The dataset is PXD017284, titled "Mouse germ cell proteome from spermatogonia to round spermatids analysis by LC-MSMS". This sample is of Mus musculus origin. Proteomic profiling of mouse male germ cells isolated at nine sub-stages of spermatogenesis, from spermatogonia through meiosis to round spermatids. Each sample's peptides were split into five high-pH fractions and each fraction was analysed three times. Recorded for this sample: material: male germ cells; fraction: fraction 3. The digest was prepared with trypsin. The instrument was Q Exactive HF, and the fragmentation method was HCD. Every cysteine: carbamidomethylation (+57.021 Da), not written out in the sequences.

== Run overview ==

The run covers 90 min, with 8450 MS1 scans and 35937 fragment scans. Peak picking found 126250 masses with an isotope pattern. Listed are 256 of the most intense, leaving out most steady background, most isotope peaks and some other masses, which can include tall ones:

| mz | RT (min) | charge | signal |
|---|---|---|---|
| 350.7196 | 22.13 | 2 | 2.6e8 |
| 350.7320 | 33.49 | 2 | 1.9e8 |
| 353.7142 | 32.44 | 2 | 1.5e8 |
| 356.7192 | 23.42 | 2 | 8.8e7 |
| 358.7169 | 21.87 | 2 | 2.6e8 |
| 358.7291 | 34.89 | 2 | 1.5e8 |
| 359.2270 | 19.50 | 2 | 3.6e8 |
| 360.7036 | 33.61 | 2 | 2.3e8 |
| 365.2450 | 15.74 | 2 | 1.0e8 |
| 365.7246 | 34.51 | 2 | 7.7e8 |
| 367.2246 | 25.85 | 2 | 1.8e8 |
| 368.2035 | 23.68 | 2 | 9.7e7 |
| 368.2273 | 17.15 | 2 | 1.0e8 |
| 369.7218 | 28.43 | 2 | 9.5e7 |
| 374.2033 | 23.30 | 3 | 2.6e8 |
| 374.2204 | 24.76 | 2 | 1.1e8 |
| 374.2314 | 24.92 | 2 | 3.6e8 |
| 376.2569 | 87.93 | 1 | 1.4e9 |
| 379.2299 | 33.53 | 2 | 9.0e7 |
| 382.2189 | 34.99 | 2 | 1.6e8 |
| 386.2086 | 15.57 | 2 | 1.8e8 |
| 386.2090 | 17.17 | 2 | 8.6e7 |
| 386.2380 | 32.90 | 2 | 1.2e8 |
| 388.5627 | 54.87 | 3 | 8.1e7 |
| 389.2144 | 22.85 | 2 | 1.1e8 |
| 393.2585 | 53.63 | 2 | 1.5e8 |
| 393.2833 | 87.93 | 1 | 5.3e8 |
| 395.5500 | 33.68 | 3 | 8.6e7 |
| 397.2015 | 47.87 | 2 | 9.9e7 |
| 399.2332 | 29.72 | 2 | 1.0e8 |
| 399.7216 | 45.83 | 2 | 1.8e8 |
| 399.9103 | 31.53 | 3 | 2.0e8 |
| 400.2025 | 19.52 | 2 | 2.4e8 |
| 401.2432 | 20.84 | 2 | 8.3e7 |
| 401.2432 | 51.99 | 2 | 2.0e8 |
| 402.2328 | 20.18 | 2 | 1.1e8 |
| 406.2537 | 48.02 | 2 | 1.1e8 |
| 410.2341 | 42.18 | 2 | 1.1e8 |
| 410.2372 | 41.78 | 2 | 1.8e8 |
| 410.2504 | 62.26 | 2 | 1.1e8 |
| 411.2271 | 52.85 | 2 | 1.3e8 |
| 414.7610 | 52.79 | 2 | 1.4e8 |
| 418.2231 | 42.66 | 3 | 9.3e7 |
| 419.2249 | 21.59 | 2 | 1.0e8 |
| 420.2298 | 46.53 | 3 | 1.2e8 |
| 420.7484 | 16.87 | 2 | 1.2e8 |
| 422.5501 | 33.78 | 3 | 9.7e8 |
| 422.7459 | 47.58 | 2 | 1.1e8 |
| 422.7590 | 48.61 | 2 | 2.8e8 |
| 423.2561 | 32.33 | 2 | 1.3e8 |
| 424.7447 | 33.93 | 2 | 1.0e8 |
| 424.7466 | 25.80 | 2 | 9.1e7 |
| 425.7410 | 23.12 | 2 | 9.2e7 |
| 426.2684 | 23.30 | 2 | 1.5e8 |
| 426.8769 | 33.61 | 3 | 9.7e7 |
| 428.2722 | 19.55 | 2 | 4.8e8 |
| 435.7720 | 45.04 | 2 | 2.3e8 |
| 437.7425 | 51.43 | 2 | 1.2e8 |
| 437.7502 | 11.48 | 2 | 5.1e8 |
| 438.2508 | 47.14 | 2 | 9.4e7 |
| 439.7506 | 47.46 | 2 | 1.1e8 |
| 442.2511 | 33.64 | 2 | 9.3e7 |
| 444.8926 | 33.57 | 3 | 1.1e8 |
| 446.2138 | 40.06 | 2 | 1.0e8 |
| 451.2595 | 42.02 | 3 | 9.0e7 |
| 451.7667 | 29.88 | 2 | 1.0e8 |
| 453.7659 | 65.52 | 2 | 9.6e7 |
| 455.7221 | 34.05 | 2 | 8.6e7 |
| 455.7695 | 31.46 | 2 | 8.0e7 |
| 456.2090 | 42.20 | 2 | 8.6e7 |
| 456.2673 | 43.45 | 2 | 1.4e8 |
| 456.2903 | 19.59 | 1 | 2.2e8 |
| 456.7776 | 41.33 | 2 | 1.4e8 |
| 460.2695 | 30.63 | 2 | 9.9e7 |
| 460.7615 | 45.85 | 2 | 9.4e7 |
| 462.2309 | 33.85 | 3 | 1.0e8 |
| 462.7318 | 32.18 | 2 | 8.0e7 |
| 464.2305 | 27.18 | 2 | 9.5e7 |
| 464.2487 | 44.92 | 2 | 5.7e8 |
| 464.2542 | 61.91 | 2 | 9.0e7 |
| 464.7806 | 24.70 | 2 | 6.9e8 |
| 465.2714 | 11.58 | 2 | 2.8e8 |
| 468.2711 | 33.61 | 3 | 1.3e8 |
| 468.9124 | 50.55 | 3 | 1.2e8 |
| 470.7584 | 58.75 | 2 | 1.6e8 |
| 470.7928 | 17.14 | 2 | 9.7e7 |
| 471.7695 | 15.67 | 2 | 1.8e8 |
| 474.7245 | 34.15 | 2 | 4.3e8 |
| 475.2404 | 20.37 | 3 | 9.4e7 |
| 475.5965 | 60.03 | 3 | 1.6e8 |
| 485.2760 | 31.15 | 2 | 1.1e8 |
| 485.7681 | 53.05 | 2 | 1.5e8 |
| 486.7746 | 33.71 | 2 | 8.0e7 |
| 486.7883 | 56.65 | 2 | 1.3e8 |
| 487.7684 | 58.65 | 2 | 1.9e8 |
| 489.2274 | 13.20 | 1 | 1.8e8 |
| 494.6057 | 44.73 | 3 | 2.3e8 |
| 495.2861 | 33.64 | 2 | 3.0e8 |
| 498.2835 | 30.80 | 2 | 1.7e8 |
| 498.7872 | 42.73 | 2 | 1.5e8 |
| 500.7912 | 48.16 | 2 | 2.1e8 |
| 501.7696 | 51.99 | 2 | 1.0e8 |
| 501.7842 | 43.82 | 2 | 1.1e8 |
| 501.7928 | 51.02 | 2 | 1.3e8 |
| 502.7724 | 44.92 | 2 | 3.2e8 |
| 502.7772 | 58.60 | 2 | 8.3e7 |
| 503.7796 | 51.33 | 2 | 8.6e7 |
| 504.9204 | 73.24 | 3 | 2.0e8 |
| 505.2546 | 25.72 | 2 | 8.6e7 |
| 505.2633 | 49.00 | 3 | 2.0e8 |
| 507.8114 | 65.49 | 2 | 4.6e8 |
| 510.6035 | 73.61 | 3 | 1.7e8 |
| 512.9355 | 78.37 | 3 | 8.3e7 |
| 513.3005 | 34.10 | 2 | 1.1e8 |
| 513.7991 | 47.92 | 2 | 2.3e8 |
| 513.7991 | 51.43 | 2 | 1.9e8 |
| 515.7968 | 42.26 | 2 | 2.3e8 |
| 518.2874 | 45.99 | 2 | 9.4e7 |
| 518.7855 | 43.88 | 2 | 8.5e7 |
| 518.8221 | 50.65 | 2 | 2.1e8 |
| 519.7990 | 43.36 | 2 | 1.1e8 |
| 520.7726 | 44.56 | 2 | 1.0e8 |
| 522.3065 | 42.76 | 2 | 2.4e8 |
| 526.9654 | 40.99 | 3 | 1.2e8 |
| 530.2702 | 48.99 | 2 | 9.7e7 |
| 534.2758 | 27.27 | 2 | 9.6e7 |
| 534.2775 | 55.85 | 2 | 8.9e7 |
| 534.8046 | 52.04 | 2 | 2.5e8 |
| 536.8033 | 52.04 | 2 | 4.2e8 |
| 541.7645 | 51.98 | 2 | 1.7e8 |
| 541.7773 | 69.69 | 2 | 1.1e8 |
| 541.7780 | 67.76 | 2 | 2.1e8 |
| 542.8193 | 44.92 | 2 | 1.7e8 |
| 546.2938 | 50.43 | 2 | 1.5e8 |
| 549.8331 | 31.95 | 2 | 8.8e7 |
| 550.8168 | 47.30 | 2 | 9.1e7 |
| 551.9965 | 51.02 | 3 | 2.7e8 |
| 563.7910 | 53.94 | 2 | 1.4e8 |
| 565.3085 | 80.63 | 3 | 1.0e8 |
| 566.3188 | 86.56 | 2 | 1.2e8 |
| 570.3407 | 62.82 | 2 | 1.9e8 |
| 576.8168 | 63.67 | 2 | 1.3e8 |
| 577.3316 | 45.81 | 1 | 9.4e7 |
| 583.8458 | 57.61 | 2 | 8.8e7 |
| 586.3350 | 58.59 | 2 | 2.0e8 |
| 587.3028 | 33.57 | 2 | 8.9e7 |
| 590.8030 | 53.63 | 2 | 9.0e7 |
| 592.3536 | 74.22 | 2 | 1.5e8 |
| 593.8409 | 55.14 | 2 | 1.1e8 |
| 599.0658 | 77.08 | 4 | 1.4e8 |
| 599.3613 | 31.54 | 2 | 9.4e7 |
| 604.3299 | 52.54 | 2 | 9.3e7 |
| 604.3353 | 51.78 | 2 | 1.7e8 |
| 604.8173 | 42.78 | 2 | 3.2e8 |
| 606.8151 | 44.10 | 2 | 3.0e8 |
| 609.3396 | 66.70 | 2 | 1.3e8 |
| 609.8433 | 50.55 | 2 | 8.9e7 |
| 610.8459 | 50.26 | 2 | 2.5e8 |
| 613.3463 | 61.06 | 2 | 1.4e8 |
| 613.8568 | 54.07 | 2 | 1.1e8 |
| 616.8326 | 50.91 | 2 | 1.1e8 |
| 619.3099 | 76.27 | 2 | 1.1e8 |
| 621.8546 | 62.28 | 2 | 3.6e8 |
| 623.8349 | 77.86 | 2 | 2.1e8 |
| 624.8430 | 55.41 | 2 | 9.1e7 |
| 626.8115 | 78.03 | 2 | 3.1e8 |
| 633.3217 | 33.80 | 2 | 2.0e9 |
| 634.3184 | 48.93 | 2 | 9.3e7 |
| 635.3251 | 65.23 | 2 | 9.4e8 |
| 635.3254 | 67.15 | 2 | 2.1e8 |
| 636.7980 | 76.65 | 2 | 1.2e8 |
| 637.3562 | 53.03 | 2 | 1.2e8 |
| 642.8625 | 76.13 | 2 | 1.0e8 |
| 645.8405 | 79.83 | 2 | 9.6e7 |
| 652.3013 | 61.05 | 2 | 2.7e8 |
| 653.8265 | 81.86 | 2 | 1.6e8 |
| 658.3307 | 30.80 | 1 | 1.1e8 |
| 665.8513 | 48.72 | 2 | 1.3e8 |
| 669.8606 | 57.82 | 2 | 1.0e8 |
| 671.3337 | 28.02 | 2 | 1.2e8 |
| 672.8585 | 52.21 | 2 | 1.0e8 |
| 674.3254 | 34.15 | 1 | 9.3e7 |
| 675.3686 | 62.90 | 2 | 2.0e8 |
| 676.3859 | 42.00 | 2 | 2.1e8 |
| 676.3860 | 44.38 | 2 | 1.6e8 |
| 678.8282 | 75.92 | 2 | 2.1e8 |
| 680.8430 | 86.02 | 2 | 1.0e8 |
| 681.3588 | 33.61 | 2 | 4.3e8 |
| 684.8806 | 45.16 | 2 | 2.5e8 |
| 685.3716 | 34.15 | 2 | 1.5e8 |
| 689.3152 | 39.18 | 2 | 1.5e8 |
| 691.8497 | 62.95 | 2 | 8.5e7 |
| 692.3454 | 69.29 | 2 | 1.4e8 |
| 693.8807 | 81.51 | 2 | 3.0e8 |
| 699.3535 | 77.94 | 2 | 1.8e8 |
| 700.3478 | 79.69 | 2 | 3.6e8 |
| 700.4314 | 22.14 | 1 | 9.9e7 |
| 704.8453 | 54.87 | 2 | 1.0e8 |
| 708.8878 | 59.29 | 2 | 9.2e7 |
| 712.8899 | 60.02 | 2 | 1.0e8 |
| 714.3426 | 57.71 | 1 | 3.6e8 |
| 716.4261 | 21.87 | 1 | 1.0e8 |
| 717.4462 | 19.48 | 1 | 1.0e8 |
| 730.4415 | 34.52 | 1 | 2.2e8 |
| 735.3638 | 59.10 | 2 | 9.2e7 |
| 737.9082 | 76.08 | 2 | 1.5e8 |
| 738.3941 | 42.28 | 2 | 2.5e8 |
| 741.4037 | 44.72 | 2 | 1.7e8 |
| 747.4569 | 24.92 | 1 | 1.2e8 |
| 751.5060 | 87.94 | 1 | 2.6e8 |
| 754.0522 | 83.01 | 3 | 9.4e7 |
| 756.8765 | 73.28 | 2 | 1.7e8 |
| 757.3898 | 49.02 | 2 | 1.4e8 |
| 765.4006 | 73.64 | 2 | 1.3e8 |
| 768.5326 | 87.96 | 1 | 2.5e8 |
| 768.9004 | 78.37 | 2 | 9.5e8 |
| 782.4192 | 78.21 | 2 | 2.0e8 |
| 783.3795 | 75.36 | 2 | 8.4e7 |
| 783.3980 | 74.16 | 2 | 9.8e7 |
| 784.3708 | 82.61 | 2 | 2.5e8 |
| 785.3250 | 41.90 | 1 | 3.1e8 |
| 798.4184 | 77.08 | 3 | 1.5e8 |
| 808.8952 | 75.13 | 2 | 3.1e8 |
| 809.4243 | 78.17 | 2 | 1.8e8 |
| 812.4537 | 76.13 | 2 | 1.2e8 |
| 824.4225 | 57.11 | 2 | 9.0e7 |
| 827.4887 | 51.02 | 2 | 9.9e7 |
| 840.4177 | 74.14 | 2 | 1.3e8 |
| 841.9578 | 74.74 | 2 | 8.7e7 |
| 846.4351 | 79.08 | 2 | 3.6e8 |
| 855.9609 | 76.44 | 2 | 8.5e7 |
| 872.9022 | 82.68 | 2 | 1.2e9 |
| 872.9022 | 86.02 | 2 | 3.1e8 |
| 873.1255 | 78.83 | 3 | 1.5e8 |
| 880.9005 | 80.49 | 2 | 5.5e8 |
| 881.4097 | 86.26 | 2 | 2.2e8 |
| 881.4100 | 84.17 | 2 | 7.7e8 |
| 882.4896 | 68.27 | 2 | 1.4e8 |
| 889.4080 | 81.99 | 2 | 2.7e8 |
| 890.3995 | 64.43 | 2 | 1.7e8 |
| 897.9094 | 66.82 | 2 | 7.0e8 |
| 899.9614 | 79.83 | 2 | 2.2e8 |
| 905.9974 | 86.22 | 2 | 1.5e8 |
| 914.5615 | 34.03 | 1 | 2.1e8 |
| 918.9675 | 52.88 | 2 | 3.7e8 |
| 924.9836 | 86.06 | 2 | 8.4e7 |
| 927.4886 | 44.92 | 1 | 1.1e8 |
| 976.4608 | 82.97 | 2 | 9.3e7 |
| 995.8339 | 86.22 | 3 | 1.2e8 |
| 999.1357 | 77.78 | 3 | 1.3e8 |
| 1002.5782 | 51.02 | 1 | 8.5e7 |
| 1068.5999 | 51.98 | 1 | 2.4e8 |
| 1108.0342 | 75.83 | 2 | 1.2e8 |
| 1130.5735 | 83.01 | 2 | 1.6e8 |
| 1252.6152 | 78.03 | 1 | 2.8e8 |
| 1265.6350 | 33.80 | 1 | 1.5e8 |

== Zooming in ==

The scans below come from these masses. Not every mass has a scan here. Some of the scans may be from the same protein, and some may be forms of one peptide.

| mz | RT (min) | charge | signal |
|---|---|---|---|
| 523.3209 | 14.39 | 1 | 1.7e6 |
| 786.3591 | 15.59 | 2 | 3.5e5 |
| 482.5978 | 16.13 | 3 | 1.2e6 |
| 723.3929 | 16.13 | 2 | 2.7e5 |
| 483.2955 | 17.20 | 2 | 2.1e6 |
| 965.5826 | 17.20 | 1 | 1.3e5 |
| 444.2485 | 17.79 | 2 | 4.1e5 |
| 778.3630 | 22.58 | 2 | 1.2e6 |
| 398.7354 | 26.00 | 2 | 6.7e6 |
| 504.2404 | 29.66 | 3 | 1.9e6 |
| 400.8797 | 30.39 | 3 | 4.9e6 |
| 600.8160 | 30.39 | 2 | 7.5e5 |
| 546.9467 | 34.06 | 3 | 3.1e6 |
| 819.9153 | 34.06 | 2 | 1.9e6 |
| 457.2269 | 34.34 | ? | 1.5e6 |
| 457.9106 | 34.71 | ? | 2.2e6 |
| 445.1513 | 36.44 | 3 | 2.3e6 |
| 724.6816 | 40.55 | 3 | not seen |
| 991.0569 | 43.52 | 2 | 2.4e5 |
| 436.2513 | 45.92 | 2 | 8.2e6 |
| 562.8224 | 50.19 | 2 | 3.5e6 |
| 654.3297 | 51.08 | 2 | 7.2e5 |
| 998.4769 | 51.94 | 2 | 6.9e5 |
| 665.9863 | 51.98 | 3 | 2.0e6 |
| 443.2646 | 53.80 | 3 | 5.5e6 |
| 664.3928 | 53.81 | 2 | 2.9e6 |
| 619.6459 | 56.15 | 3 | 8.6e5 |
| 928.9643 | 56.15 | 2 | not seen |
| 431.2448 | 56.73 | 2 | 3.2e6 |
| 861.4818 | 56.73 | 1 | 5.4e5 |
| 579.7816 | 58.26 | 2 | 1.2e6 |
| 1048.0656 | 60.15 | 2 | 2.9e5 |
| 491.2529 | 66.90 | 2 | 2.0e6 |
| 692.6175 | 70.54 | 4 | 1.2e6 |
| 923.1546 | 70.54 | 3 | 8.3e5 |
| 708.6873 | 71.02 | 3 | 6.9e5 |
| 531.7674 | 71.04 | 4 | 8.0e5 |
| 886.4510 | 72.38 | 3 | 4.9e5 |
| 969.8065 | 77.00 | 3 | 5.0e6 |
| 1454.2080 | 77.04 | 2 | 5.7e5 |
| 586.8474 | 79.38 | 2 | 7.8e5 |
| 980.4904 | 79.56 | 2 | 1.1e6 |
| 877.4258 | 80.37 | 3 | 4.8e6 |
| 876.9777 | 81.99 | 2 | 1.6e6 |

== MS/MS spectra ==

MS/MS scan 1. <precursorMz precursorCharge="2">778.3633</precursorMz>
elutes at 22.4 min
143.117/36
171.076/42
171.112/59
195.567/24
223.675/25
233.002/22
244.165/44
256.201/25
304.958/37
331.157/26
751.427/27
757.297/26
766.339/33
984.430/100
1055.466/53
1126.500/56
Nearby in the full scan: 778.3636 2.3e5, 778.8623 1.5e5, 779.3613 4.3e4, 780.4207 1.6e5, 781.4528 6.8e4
Interpretation: AVSTAAAMSSSSSSSPK - 90%
Source protein: RRM domain-containing protein (Hnrnpll, Q3UXJ3)
Peak assignments: a2 (143.117), b2 (171.112), y2 (244.165), y10 (984.430), y11 (1055.466), y12 (1126.500)

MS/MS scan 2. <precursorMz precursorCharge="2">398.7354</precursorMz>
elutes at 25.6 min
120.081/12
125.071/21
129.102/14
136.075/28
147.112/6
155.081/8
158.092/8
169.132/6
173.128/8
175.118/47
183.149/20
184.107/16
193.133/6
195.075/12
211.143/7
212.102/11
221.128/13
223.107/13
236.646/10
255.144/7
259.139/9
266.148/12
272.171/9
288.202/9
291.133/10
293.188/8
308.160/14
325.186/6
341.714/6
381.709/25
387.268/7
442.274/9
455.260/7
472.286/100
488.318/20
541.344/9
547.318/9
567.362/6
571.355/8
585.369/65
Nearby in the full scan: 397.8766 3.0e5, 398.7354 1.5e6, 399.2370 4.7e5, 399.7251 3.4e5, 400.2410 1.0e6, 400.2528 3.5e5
Interpretation: NPLPVTR - 80%; else NPPTVLR - 5%
Different peptides fit this precursor.
Source protein: Cytoskeleton-associated protein 2 (Ckap2, Q3V1H1), if the peptide is right
Peak assignments for the leading candidate: y1-NH3 (158.092), y1 (175.118), int(PL-CO) (183.149), a2 (184.107), b2-NH3 (195.075), int(PL) (211.143), b2 (212.102), y4(2+) (236.646), y2-NH3 (259.139), y5(2+) (293.188), b3-NH3 (308.160), b3 (325.186), y6(2+) (341.714), y4-NH3 (455.260), y4 (472.286), y5-H2O (567.362), y5 (585.369)

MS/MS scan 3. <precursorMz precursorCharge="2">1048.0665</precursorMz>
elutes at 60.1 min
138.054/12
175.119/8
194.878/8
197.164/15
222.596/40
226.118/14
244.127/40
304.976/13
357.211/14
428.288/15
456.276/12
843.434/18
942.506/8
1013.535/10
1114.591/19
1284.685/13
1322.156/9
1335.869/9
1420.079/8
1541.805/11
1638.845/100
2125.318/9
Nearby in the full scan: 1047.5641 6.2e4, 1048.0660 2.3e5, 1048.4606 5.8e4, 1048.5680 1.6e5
Interpretation: KDVLPGAEGLTAVGGQAGNLAR with an M+1 precursor - 90%
Source protein: ATP-binding cassette sub-family A member 2 (Abca2, P41234)
Peak assignments: y1 (175.119), b2-H2O (226.118), b2 (244.127), b4 (456.276), y9 (843.434), y10 (942.506), y11 (1013.535), y12 (1114.591), y14 (1284.685), y17 (1541.805), y18 (1638.845)

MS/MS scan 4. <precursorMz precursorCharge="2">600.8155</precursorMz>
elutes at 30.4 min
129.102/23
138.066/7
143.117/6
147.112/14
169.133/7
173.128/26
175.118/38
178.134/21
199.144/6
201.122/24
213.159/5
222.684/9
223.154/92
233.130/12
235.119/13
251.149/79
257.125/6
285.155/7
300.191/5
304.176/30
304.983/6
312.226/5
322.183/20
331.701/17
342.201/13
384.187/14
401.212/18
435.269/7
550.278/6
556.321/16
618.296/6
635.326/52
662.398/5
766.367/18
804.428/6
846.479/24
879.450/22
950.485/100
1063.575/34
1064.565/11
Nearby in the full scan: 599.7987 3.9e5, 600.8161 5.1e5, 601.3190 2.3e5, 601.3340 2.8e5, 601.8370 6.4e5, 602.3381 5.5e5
Interpretation: HLALMPHPER - 99%
Source protein: Phosphoribosylformylglycinamidine synthase (Pfas, Q5SUR0)
Peak assignments: y1 (175.118), a2 (223.154), int(PH) (235.119), b2 (251.149), b3-H2O (304.176), b3 (322.183), y3-NH3 (384.187), y3 (401.212), b4 (435.269), y5-NH3 (618.296), y5 (635.326), y6 (766.367), y7 (879.450), y8 (950.485), y9 (1063.575)

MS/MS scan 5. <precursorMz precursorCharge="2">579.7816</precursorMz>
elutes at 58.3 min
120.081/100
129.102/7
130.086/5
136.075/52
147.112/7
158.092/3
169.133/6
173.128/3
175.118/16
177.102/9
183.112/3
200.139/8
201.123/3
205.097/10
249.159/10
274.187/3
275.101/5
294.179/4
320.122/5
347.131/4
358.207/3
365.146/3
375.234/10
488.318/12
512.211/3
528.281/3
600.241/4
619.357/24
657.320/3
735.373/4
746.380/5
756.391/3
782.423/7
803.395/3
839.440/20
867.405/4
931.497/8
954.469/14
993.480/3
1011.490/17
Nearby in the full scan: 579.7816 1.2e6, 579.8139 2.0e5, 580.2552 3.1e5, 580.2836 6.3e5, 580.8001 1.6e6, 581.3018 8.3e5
Interpretation: FGDGYMITVR - 99%
Source protein: ATP-binding cassette sub-family A member 2 (Abca2, P41234)
Peak assignments: F immonium (120.081), Y immonium (136.075), y1-NH3 (158.092), int(TV-CO) (173.128), y1 (175.118), a2 (177.102), int(TV-H2O) (183.112), int(TV) (201.123), b2 (205.097), y2 (274.187), b3 (320.122), y3-NH3 (358.207), y3 (375.234), y4 (488.318), y5 (619.357), y6 (782.423), y7 (839.440), y8 (954.469), y9-H2O (993.480), y9 (1011.490)

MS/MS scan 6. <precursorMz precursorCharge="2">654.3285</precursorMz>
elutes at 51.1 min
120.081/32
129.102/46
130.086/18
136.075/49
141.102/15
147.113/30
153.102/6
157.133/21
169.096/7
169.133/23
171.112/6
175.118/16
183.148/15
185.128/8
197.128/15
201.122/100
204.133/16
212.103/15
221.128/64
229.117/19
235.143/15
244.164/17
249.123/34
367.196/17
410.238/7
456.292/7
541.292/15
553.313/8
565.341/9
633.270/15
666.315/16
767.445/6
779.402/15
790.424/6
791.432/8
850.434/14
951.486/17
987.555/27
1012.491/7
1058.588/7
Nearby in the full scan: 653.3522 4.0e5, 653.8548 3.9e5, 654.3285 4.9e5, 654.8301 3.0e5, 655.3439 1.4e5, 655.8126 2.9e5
Interpretation: DIQTALNNAYGK - 99%
Source protein: Pleckstrin homology domain-containing family A member 8 (Plekha8, Q80W71)
Peak assignments: y1-H2O (129.102), y1-NH3 (130.086), Y immonium (136.075), y1 (147.113), a2 (201.122), y2 (204.133), b2 (229.117), y3 (367.196), y6 (666.315), y7 (779.402), y8 (850.434), y9 (951.486)

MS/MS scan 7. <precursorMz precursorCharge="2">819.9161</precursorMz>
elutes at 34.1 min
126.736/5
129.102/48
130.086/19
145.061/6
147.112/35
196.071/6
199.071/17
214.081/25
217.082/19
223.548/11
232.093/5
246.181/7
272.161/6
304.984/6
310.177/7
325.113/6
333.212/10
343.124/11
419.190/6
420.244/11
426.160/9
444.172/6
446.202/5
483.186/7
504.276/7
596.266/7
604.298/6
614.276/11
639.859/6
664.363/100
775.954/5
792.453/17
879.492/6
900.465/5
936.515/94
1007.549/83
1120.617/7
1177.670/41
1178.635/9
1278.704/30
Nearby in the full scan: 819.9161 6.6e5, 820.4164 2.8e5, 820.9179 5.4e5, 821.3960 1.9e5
Interpretation: GSSETGLAGSKPFSSVK - 99%
Source protein: Pleckstrin homology domain containing, family A member 5 (Plekha5, E9Q6H8)
Peak assignments: y1-H2O (129.102), y1-NH3 (130.086), b2 (145.061), y1 (147.112), int(SE-H2O) (199.071), b3-H2O (214.081), int(SE) (217.082), b3 (232.093), y2 (246.181), int(TGL) (272.161), y3 (333.212), b4-H2O (343.124), int(PFSS) (419.190), y4 (420.244), b5-H2O (444.172), y10(2+) (504.276), b7-H2O (614.276), y13(2+) (639.859), y6 (664.363), y7 (792.453), y8 (879.492), y9 (936.515), y10 (1007.549), y11 (1120.617), y12 (1177.670), y13 (1278.704)

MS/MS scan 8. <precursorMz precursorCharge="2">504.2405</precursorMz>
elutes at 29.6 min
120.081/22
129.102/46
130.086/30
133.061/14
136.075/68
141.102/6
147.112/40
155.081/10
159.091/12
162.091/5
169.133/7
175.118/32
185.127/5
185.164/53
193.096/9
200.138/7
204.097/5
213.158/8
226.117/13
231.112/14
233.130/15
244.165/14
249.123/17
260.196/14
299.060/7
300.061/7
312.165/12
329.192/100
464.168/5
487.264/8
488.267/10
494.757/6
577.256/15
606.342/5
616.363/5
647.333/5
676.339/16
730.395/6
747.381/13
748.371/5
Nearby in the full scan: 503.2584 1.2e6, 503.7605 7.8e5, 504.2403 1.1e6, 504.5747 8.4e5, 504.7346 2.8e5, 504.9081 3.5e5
Interpretation: no reliable match

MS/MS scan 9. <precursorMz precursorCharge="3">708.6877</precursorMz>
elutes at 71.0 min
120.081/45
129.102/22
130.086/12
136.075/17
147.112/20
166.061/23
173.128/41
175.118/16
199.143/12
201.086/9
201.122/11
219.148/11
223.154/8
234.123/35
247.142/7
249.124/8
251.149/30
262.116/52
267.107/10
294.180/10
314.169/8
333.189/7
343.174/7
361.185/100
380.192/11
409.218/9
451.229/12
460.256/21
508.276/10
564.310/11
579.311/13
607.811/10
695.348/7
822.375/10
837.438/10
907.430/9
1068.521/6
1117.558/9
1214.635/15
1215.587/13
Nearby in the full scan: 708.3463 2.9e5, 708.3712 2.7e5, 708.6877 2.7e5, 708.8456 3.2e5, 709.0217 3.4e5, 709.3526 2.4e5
Interpretation: IHEAIMQSPPIHDFDVFK - 99%
Source protein: Damage-control phosphatase ARMT1 (Armt1, A6H630)
Peak assignments: F immonium (120.081), y1-H2O (129.102), y1-NH3 (130.086), y1 (147.112), a2 (223.154), b2 (251.149), y2 (294.180), int(EAI) (314.169), b3 (380.192), b4 (451.229), y4 (508.276), b5 (564.310), y10(2+) (607.811), b6 (695.348), y7 (907.430), y9 (1117.558)

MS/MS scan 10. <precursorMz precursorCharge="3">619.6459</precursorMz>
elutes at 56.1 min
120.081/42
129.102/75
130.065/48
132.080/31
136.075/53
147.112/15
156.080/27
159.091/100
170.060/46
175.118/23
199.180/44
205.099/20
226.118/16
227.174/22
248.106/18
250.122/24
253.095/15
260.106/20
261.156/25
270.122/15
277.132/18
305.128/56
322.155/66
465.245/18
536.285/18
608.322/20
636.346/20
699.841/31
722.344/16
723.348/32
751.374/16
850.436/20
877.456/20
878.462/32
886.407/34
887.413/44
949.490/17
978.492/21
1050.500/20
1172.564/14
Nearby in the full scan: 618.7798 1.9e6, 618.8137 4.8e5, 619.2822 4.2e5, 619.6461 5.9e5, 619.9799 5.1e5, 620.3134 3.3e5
Interpretation: ILTMPEGHQVDLQGYR - 99%
Source protein: ATP-binding cassette sub-family A member 2 (Abca2, P41234)
Peak assignments: Y immonium (136.075), y1 (175.118), a2 (199.180), b2 (227.174), y5 (636.346), y12(2+) (699.841), b13-NH3(2+) (723.348), y6 (751.374), y7 (850.436), y8 (978.492), y10 (1172.564)

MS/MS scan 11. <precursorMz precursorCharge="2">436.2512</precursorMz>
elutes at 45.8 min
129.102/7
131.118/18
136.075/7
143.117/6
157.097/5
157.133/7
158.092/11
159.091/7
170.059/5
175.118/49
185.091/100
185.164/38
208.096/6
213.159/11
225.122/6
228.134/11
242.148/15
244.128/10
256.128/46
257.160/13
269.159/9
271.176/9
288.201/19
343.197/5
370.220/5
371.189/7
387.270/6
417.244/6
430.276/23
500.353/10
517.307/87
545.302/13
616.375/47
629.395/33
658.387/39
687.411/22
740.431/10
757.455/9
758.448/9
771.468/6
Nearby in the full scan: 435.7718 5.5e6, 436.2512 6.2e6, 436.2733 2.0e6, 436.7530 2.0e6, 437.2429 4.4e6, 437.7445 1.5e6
Interpretation: [+42.0106]-AAAVSGVVR - 99%
Source protein: RAB7A-interacting MON1-CCZ1 complex subunit 1 (Rimoc1, Q8BR90)
Peak assignments: a2 (157.097), y1-NH3 (158.092), y1 (175.118), b2 (185.091), a3 (228.134), int(AAV) (242.148), int(VSG) (244.128), b3 (256.128), y2-NH3 (257.160), int(VSGV) (343.197), y4 (430.276), y5 (517.307), y6 (616.375), y7 (687.411), y8 (758.448)

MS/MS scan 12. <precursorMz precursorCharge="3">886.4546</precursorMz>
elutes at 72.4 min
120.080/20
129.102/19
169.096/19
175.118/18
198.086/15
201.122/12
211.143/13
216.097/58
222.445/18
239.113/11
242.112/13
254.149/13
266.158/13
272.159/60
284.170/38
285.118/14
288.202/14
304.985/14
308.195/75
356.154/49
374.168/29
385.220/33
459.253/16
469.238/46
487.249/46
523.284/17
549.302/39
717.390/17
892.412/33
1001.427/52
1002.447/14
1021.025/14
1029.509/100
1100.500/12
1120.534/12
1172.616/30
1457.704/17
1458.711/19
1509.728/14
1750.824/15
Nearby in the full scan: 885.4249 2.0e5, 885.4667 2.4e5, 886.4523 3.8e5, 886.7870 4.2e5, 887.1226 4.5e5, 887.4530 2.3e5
Interpretation: ISQSALPPLPGSPAIQVN[+0.9840]GEWETHK - 80%
Source protein: Rho GTPase-activating protein 12 (Arhgap12, Q8C0D4), if the peptide is right
Peak assignments: y1-H2O (129.102), b2 (201.122), int(PGS) (242.112), int(SAL-H2O) (254.149), y2-H2O (266.158), int(SAL) (272.159), y2 (284.170), int(LPP) (308.195), int(SQSA) (374.168), y3 (385.220), a5 (459.253), b5-H2O (469.238), b5 (487.249), int(PGSPAI) (523.284), int(PPLPGS) (549.302), y8 (1001.427), y19(2+) (1029.509), y9 (1100.500), y13 (1509.728), y16 (1750.824)

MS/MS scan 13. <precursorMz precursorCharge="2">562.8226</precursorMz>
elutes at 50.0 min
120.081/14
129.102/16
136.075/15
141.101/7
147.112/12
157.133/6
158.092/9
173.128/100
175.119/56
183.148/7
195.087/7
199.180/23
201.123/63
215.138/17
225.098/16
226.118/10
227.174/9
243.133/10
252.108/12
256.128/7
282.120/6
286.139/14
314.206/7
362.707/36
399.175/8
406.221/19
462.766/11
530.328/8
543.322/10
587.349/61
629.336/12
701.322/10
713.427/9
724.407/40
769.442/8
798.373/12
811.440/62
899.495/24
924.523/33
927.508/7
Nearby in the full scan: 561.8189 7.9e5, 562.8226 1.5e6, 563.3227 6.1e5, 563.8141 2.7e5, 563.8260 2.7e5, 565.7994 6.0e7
Interpretation: SLLSHGLLER - 99%
Source protein: RRM domain-containing protein (Hnrnpll, Q3UXJ3)
Peak assignments: y1-NH3 (158.092), a2 (173.128), y1 (175.119), int(HG) (195.087), int(LL-CO) (199.180), b2 (201.123), int(LE-CO) (215.138), int(SH) (225.098), int(LL) (227.174), int(LE) (243.133), int(SHG) (282.120), b3 (314.206), y6(2+) (362.707), y7(2+) (406.221), y8(2+) (462.766), y4 (530.328), y5 (587.349), y6 (724.407), y7 (811.440), y8 (924.523)

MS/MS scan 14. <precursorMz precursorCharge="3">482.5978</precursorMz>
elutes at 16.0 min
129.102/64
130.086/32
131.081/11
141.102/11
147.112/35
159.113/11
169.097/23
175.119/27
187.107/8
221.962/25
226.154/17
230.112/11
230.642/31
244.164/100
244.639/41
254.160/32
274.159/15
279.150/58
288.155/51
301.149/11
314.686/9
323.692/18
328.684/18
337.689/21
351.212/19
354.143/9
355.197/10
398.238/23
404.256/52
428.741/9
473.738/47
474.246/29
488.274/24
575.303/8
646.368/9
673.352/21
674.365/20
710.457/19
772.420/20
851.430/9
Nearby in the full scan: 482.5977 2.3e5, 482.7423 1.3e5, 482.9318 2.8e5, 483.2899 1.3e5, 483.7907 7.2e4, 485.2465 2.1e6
Interpretation: RPPHSVVTQAEPK - 99%
Source protein: Cytoskeleton-associated protein 2 (Ckap2, Q3V1H1)
Peak assignments: y1-H2O (129.102), y1-NH3 (130.086), y1 (147.112), y3(2+) (187.107), y2-H2O (226.154), int(TQ) (230.112), y2 (244.164), b4(2+) (244.639), b2 (254.160), b5-H2O(2+) (279.150), b5(2+) (288.155), int(TQA) (301.149), b6-H2O(2+) (328.684), b6(2+) (337.689), b3 (351.212), y3-H2O (355.197), b8-H2O(2+) (428.741), b4 (488.274), b5 (575.303), y6 (673.352), b6 (674.365), y7 (772.420)

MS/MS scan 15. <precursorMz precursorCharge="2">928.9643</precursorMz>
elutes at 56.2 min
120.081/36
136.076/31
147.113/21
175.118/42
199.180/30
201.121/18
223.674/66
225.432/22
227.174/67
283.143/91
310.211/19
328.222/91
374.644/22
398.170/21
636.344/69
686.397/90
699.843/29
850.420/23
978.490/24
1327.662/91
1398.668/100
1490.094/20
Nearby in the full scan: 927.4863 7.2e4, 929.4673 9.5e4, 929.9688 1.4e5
Same neutral mass as scan 10, at another charge and at about the same time. The peaks in common include that scan's b2, y1, y5, y8 and y12(2+).
Interpretation: ILTMPEGHQVDLQGYR - 90%
Source protein: ATP-binding cassette sub-family A member 2 (Abca2, P41234)
Peak assignments: Y immonium (136.076), y1 (175.118), a2 (199.180), b2 (227.174), b3-H2O (310.211), b3 (328.222), y5 (636.344), y12(2+) (699.843), y8 (978.490), y12 (1398.668)

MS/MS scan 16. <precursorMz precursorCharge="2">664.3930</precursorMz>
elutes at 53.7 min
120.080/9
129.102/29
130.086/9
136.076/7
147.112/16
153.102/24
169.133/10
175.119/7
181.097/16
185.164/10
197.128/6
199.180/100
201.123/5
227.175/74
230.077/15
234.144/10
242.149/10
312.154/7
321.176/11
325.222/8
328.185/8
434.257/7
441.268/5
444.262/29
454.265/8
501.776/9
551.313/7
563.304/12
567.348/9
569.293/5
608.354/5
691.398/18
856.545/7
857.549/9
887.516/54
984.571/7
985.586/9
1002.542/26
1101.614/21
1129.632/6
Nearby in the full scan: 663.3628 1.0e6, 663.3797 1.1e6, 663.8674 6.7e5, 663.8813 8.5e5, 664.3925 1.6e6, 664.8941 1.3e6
Interpretation: LLVDPVKEISSK - 99%
Source protein: Double-strand-break repair protein rad21-like protein 1 (Rad21l1, A2AU37)
Peak assignments: y1-H2O (129.102), y1-NH3 (130.086), y1 (147.112), int(PV-CO) (169.133), int(PV) (197.128), a2 (199.180), int(IS) (201.123), b2 (227.175), y2 (234.144), int(VDP) (312.154), y3 (321.176), int(PVK) (325.222), int(LVD) (328.185), y4 (434.257), b4 (441.268), y8(2+) (444.262), int(PVKE) (454.265), y9(2+) (501.776), y10(2+) (551.313), y5 (563.304), int(PVKEI) (567.348), y6 (691.398), y8 (887.516), y9 (1002.542), y10 (1101.614)

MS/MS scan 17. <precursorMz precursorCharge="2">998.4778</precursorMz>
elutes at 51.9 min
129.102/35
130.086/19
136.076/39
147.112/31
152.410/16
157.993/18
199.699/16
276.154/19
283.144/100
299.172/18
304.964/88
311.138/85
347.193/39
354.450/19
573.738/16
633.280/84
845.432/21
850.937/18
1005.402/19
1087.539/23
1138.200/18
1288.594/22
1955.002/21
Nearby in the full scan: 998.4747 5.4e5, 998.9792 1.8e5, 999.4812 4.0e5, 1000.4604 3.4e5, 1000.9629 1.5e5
Interpretation: YFLGQVHQNYIGNDAEK - 99%
Source protein: GTPase-activating Rap/Ran-GAP domain-like protein 3 (Garnl3, Q3V0G7)
Peak assignments: y1-H2O (129.102), y1-NH3 (130.086), Y immonium (136.076), y1 (147.112), y2 (276.154), a2 (283.144), int(LGQ) (299.172), b2 (311.138), y3 (347.193), y6 (633.280), b7 (845.432), b9 (1087.539), y11 (1288.594)

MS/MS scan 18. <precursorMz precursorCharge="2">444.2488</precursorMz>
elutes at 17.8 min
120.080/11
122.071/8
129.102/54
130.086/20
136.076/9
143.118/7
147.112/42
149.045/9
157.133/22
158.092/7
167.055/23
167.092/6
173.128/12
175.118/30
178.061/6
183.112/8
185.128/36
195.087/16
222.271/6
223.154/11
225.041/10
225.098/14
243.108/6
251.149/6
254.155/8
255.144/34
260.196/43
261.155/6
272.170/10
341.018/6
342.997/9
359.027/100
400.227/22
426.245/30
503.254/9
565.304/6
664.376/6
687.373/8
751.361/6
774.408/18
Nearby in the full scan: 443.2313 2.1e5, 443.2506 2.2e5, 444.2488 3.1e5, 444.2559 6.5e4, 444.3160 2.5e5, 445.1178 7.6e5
Interpretation: ISALNQNK - 99%
Source protein: Outer kinetochore KNL1 complex subunit KNL1 (Knl1, Q66JQ7)
Peak assignments: y1-H2O (129.102), y1-NH3 (130.086), y1 (147.112), a2 (173.128), b2-H2O (183.112), y2 (261.155), y4 (503.254), y6 (687.373), y7 (774.408)

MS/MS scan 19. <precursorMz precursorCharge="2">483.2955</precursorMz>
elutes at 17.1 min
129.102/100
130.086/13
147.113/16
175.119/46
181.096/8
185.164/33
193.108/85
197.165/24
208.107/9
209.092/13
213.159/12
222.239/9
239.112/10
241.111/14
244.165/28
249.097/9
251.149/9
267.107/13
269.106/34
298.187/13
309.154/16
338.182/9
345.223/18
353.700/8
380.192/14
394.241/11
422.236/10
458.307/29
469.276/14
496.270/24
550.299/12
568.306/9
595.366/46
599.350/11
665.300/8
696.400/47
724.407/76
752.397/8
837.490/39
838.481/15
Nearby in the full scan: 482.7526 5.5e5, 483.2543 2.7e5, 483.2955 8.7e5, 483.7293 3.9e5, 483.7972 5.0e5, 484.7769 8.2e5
Interpretation: KIEHLAVR - 99%
Source protein: E3 SUMO-protein ligase RanBP2 (Ranbp2, Q9ERU9)
Peak assignments: y1 (175.119), y5(2+) (298.187), y3 (345.223), y6-H2O(2+) (353.700), int(IEH) (380.192), y4 (458.307), y5 (595.366), y6 (724.407), y7 (837.490)

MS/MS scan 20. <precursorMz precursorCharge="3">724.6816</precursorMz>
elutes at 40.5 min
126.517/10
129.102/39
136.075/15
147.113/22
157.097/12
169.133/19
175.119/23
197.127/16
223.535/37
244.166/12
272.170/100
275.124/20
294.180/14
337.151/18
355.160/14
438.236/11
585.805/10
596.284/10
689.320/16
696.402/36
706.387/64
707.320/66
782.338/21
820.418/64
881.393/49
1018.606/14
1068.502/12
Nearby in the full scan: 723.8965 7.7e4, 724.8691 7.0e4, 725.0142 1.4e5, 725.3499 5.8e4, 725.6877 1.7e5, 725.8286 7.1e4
Interpretation: HHMTTVIPSSTVVSDQSSMK - 90%
Source protein: Outer kinetochore KNL1 complex subunit KNL1 (Knl1, Q66JQ7)
Peak assignments: y1-H2O (129.102), y1 (147.113), b2 (275.124), b6-H2O (689.320), b6 (707.320), y7 (782.338), b7 (820.418), y8 (881.393)

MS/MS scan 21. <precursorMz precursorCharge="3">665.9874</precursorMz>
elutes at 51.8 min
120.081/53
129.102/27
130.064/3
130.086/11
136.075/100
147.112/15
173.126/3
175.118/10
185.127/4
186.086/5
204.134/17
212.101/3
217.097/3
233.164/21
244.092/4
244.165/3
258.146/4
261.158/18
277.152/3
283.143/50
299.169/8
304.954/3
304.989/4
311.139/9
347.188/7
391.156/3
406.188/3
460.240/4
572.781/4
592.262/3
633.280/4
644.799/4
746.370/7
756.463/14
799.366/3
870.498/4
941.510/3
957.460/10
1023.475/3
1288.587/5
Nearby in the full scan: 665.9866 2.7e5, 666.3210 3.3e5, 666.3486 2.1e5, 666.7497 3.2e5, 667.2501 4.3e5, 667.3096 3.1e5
The same neutral mass as scan 17, in a different charge state and at about the same time. Shared peaks include that scan's b2, y1, y3, y6 and y11.
Interpretation: YFLGQVHQNYIGNDAEK - 90%
Source protein: GTPase-activating Rap/Ran-GAP domain-like protein 3 (Garnl3, Q3V0G7)
Peak assignments: F immonium (120.081), y1-H2O (129.102), y1-NH3 (130.086), Y immonium (136.075), y1 (147.112), int(GQ) (186.086), int(FL-CO) (233.164), y2-H2O (258.146), int(FL) (261.158), int(YI) (277.152), a2 (283.143), int(LGQ) (299.169), b2 (311.139), y3 (347.188), y6 (633.280), y11(2+) (644.799), y7 (746.370), y9 (1023.475), y11 (1288.587)

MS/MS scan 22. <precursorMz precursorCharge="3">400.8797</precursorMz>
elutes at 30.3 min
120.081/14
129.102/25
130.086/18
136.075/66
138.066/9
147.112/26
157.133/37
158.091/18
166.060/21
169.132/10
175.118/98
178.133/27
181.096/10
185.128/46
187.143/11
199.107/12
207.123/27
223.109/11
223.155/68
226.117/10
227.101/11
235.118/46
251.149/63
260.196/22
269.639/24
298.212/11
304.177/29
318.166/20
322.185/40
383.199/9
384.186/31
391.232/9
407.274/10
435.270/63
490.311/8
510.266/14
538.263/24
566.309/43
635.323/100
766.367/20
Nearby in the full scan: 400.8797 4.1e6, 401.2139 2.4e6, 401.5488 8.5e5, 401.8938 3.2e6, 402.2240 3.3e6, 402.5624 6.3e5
Same neutral mass as scan 4, at another charge and at about the same time. The peaks in common include that scan's b2, b3, b4, y1, y5 and y6.
Interpretation: HLALMPHPER - 99%
Source protein: Phosphoribosylformylglycinamidine synthase (Pfas, Q5SUR0)
Peak assignments: int(LA-CO) (157.133), y1-NH3 (158.091), y1 (175.118), int(LA) (185.128), int(PE-CO) (199.107), int(PH-CO) (207.123), a2 (223.155), int(PE) (227.101), int(PH) (235.118), b2 (251.149), y4(2+) (269.639), int(LAL) (298.212), b3-H2O (304.177), y5(2+) (318.166), b3 (322.185), y3-H2O (383.199), y3-NH3 (384.186), a4 (407.274), b4 (435.270), b5 (566.309), y5 (635.323), y6 (766.367)

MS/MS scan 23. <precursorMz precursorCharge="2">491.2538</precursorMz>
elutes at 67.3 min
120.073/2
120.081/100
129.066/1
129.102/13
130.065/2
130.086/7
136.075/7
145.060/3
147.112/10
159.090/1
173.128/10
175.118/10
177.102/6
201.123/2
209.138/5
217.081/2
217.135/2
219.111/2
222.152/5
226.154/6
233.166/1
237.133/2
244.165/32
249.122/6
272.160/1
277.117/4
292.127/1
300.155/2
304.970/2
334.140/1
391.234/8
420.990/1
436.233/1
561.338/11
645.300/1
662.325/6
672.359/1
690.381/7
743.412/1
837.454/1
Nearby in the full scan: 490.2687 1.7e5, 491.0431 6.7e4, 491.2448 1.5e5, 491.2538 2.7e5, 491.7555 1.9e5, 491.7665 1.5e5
Interpretation: SGFEGLFPK - 99%
Source protein: E3 SUMO-protein ligase RanBP2 (Ranbp2, Q9ERU9)
Peak assignments: F immonium (120.081), y1-H2O (129.102), y1-NH3 (130.086), b2 (145.060), y1 (147.112), y2-H2O (226.154), y2 (244.165), int(FE-CO) (249.122), int(FE) (277.117), b3 (292.127), int(EGL) (300.155), int(GFE) (334.140), y3 (391.234), y5 (561.338), y6 (690.381), y7 (837.454)

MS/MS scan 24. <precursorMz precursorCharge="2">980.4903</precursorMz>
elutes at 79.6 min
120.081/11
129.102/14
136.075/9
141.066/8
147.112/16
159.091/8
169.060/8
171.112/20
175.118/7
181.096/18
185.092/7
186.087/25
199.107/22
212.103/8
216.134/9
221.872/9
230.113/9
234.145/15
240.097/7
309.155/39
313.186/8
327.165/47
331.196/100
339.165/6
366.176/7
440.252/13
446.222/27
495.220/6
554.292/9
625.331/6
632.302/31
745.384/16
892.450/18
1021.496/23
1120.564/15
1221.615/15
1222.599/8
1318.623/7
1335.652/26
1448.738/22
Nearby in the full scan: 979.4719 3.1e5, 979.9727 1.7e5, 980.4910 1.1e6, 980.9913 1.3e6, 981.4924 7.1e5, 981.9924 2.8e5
Interpretation: ANPTQLNTVEFLWDPSK - 99%
Source protein: Alpha-globin transcription factor CP2 (Tfcp2, Q9ERA0)
Peak assignments: F immonium (120.081), y1-H2O (129.102), y1 (147.112), W immonium (159.091), b2-NH3 (169.060), int(PT-CO) (171.112), int(PT-H2O) (181.096), int(PS) (185.092), b2 (186.087), int(PT) (199.107), int(NP) (212.103), y2-H2O (216.134), int(TQ) (230.113), y2 (234.145), int(PTQ-H2O) (309.155), y3-H2O (313.186), int(PTQ) (327.165), y3 (331.196), b4-H2O (366.176), int(PTQL) (440.252), y4 (446.222), b5-NH3 (495.220), int(PTQLN) (554.292), b6 (625.331), y5 (632.302), y6 (745.384), y7 (892.450), y8 (1021.496), y9 (1120.564), y10 (1221.615), y11-NH3 (1318.623), y11 (1335.652), y12 (1448.738)

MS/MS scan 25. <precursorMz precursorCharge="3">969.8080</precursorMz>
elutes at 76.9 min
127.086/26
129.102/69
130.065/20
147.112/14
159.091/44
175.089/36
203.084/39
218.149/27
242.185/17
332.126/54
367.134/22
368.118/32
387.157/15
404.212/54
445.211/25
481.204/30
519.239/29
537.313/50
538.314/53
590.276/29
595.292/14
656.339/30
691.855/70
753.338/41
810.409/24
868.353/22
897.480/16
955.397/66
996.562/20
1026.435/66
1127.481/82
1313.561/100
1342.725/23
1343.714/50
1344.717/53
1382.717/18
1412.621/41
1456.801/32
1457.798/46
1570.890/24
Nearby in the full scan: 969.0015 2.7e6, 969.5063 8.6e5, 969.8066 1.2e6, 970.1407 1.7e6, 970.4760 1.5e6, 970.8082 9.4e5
Interpretation: AMELKPLNVSNNALVWTASDYADGEAK - 99%
Source protein: E3 SUMO-protein ligase RanBP2 (Ranbp2, Q9ERU9)
Peak assignments: y1-H2O (129.102), y1 (147.112), W immonium (159.091), a2 (175.089), b2 (203.084), y2 (218.149), int(LK) (242.185), b3 (332.126), y4 (404.212), b4 (445.211), y5 (519.239), y6 (590.276), b12(2+) (656.339), b13(2+) (691.855), y7 (753.338), b8 (897.480), y9 (955.397), y10 (1026.435), y11 (1127.481), y12 (1313.561), y13 (1412.621)

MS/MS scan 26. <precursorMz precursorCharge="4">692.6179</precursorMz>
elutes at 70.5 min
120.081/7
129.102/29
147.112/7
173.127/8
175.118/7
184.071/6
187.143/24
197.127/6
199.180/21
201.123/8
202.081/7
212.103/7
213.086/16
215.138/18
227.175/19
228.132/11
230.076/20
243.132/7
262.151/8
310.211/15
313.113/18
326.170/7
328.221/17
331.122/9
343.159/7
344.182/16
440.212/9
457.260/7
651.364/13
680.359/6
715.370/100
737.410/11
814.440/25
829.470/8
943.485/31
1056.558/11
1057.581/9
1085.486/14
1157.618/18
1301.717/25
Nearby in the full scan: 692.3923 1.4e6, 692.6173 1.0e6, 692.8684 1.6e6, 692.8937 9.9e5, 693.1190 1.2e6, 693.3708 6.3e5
Interpretation: NDTLNPDINIDLKPTAVLRPYQEK - 90%
Source protein: General transcription and DNA repair factor IIH helicase/translocase subunit XPB (Ercc3, P49135)
Peak assignments: y1-H2O (129.102), y1 (147.112), a2 (202.081), b2 (230.076), b3-H2O (313.113), b3 (331.122), y11(2+) (651.364), y19(3+) (737.410), y14(2+) (829.470), y11 (1301.717)

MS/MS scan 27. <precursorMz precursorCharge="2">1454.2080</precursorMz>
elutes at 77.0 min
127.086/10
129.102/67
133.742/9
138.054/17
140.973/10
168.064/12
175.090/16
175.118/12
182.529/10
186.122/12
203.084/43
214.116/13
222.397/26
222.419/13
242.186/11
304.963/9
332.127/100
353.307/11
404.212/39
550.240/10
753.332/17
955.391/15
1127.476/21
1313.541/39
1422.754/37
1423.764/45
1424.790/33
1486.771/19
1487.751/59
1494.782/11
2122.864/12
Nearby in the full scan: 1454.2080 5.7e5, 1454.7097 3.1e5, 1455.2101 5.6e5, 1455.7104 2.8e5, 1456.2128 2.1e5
The same neutral mass as scan 25, in a different charge state and at about the same time. Shared peaks include that scan's b2, b3, y4, y7, y9, y11 and y12.
Interpretation: AMELKPLNVSNNALVWTASDYADGEAK - 90%
Source protein: E3 SUMO-protein ligase RanBP2 (Ranbp2, Q9ERU9)
Peak assignments: y1-H2O (129.102), a2 (175.090), b2 (203.084), b3 (332.127), y4 (404.212), y7 (753.332), y9 (955.391), y11 (1127.476), y12 (1313.541)

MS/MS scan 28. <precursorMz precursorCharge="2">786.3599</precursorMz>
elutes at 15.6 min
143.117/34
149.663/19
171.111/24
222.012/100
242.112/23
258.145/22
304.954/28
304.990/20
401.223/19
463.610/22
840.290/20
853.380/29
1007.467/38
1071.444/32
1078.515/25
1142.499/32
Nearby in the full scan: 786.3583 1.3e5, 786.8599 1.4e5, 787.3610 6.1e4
Relative to scan 1, the neutral mass is about 15.99 Da heavier. Shared peaks include that scan's b2. Shifted by that mass: scan 1's y11 to 1071.444, y12 to 1142.499.
Interpretation: AVSTAAAM[+15.9949]SSSSSSSPK - 90%
Source protein: RRM domain-containing protein (Hnrnpll, Q3UXJ3)
Peak assignments: a2 (143.117), b2 (171.111), b3 (258.145), y9 (853.380), y11 (1071.444), y12 (1142.499)

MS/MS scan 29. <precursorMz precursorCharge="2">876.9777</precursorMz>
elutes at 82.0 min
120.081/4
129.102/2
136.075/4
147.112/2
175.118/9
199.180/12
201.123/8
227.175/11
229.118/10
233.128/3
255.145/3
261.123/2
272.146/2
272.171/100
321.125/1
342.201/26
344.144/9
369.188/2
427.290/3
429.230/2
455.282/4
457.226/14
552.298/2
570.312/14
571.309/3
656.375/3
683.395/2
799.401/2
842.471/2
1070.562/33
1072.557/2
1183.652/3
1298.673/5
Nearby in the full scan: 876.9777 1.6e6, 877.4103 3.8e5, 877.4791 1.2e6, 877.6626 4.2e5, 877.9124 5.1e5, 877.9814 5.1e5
Interpretation: ILDIDIPMSVGVIDPR - 99%
Source protein: Alpha-globin transcription factor CP2 (Tfcp2, Q9ERA0)
Peak assignments: y1 (175.118), a2 (199.180), int(LD-CO) (201.123), b2 (227.175), int(LD) (229.118), y2-NH3 (255.145), y2 (272.171), b3 (342.201), int(DID) (344.144), y3-H2O (369.188), a4 (427.290), b4 (455.282), int(LDID) (457.226), b5-H2O (552.298), b5 (570.312), y6 (656.375), b6 (683.395), y8 (842.471), y10 (1070.562), y11 (1183.652), y12 (1298.673)

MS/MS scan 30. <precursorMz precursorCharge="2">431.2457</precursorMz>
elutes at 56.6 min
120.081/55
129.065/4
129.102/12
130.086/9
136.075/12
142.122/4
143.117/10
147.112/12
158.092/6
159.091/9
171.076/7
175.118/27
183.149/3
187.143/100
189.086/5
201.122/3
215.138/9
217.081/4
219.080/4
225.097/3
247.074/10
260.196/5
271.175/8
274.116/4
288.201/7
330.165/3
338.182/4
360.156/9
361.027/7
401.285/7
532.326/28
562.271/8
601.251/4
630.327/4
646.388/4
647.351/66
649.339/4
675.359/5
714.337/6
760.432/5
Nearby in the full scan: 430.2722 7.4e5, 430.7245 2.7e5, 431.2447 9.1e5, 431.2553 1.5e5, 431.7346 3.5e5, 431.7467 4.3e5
Interpretation: TLDMLIR - 99%
Source protein: GTPase-activating Rap/Ran-GAP domain-like protein 3 (Garnl3, Q3V0G7)
Peak assignments: y1-NH3 (158.092), y1 (175.118), a2 (187.143), b2 (215.138), int(DM-CO) (219.080), int(DM) (247.074), y2-NH3 (271.175), y2 (288.201), b3 (330.165), int(LDM) (360.156), y3 (401.285), y4 (532.326), y5-NH3 (630.327), y5 (647.351), y6 (760.432)

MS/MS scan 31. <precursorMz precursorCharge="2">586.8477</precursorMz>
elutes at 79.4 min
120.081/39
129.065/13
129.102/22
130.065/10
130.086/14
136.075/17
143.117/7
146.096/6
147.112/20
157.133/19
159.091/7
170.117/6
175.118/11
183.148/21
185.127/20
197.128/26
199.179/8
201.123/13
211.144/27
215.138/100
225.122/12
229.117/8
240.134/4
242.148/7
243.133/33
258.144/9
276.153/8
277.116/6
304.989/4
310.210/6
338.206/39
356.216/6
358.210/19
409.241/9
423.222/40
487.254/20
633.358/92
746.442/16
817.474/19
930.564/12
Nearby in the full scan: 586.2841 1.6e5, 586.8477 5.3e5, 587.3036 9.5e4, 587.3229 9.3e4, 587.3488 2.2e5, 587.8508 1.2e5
Interpretation: EIIAIPIFEK - 99%
Source protein: Outer kinetochore KNL1 complex subunit KNL1 (Knl1, Q66JQ7)
Peak assignments: F immonium (120.081), y1-H2O (129.102), y1-NH3 (130.086), y1 (147.112), int(IA-CO) (157.133), int(IP-CO) (183.148), int(IA) (185.127), int(IP) (211.144), a2 (215.138), b2-H2O (225.122), b2 (243.133), y2-H2O (258.144), y2 (276.153), int(FE) (277.116), b3-H2O (338.206), b3 (356.216), int(PIF) (358.210), y7(2+) (409.241), y3 (423.222), int(PIFE) (487.254), y5 (633.358), y6 (746.442), y7 (817.474), y8 (930.564)

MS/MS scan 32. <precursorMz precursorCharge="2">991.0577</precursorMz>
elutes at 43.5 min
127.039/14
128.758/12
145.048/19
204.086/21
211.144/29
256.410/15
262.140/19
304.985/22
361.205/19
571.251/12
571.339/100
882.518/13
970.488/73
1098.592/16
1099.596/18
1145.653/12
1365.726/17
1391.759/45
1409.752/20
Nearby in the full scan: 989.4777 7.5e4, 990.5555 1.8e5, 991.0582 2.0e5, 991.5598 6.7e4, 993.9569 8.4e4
Interpretation: LRNELQTDKPITPLVDK with an M+1 precursor - 90%
Source protein: Damage-control phosphatase ARMT1 (Armt1, A6H630)
Peak assignments: int(PI) (211.144), y2 (262.140), y3 (361.205), y5 (571.339), y8 (882.518), b8 (970.488), b9 (1098.592), b9 iso1 (1099.596), b12-H2O (1391.759), b12 (1409.752)

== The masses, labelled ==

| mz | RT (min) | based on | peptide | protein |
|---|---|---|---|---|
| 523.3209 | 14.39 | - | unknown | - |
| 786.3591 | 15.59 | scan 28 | AVSTAAAM[+15.9949]SSSSSSSPK | Hnrnpll |
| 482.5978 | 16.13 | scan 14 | RPPHSVVTQAEPK | Ckap2 |
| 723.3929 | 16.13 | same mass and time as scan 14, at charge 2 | RPPHSVVTQAEPK | Ckap2 |
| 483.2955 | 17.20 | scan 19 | KIEHLAVR | Ranbp2 |
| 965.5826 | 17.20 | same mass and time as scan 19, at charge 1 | KIEHLAVR | Ranbp2 |
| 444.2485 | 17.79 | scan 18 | ISALNQNK | Knl1 |
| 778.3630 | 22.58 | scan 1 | AVSTAAAMSSSSSSSPK | Hnrnpll |
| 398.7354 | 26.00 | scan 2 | NPLPVTR (uncertain) | Ckap2, if the peptide is right |
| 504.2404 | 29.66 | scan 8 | unknown | - |
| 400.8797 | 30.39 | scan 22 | HLALMPHPER | Pfas |
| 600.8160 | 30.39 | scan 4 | HLALMPHPER | Pfas |
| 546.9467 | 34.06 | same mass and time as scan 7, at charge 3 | GSSETGLAGSKPFSSVK | Plekha5 |
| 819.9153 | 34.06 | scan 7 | GSSETGLAGSKPFSSVK | Plekha5 |
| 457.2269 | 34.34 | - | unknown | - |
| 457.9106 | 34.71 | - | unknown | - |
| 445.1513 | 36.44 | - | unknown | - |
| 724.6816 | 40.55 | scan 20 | HHMTTVIPSSTVVSDQSSMK | Knl1 |
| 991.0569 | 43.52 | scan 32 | LRNELQTDKPITPLVDK with an M+1 precursor | Armt1 |
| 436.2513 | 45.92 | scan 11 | [+42.0106]-AAAVSGVVR | Rimoc1 |
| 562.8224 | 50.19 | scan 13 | SLLSHGLLER | Hnrnpll |
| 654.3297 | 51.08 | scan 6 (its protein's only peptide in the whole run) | DIQTALNNAYGK | Plekha8 (rests on one peptide) |
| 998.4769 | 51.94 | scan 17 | YFLGQVHQNYIGNDAEK | Garnl3 |
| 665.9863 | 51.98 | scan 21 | YFLGQVHQNYIGNDAEK | Garnl3 |
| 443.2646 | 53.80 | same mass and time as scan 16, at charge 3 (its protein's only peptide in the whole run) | LLVDPVKEISSK | Rad21l1 (rests on one peptide) |
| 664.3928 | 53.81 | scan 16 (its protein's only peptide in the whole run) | LLVDPVKEISSK | Rad21l1 (rests on one peptide) |
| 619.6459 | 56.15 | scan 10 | ILTMPEGHQVDLQGYR | Abca2 |
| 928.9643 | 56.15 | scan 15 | ILTMPEGHQVDLQGYR | Abca2 |
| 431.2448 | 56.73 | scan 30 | TLDMLIR | Garnl3 |
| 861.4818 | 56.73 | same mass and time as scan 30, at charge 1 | TLDMLIR | Garnl3 |
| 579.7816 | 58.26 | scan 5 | FGDGYMITVR | Abca2 |
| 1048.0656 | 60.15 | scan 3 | KDVLPGAEGLTAVGGQAGNLAR with an M+1 precursor | Abca2 |
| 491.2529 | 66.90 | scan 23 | SGFEGLFPK | Ranbp2 |
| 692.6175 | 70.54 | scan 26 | NDTLNPDINIDLKPTAVLRPYQEK | Ercc3 |
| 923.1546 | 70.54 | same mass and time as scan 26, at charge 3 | NDTLNPDINIDLKPTAVLRPYQEK | Ercc3 |
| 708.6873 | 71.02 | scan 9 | IHEAIMQSPPIHDFDVFK | Armt1 |
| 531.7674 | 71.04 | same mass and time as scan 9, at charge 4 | IHEAIMQSPPIHDFDVFK | Armt1 |
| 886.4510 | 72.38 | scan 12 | ISQSALPPLPGSPAIQVN[+0.9840]GEWETHK (uncertain) | Arhgap12, if the peptide is right |
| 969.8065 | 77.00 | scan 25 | AMELKPLNVSNNALVWTASDYADGEAK | Ranbp2 |
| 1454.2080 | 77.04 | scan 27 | AMELKPLNVSNNALVWTASDYADGEAK | Ranbp2 |
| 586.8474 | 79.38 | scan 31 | EIIAIPIFEK | Knl1 |
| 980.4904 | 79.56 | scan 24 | ANPTQLNTVEFLWDPSK | Tfcp2 |
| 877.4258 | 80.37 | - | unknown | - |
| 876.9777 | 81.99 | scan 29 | ILDIDIPMSVGVIDPR | Tfcp2 |

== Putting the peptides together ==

- Scans 1, 13 and 28: 2 peptides of RRM domain-containing protein (Hnrnpll, Q3UXJ3). These scans cover residues 45-54 and 86-102 of its 244 residues.
- Scans 3, 5, 10 and 15: 3 peptides of ATP-binding cassette sub-family A member 2 (Abca2, P41234). These scans cover residues 249-264, 1340-1361 and 2277-2286 of its 2434 residues.
- Scans 9 and 32: 2 peptides of Damage-control phosphatase ARMT1 (Armt1, A6H630). These scans cover residues 65-81 and 124-141 of its 439 residues.
- Scans 17, 21 and 30: 2 peptides of GTPase-activating Rap/Ran-GAP domain-like protein 3 (Garnl3, Q3V0G7). These scans cover residues 125-141 and 422-428 of its 1038 residues.
- Scans 18, 20 and 31: 3 peptides of Outer kinetochore KNL1 complex subunit KNL1 (Knl1, Q66JQ7). These scans cover residues 487-496, 1071-1090 and 1744-1751 of its 2119 residues.
- Scans 19, 23, 25 and 27: 3 peptides of E3 SUMO-protein ligase RanBP2 (Ranbp2, Q9ERU9). These scans cover residues 1608-1616, 2252-2259 and 2819-2845 of its 3053 residues.
- Scans 24 and 29: 2 peptides of Alpha-globin transcription factor CP2 (Tfcp2, Q9ERA0). These scans cover residues 149-181 of its 502 residues.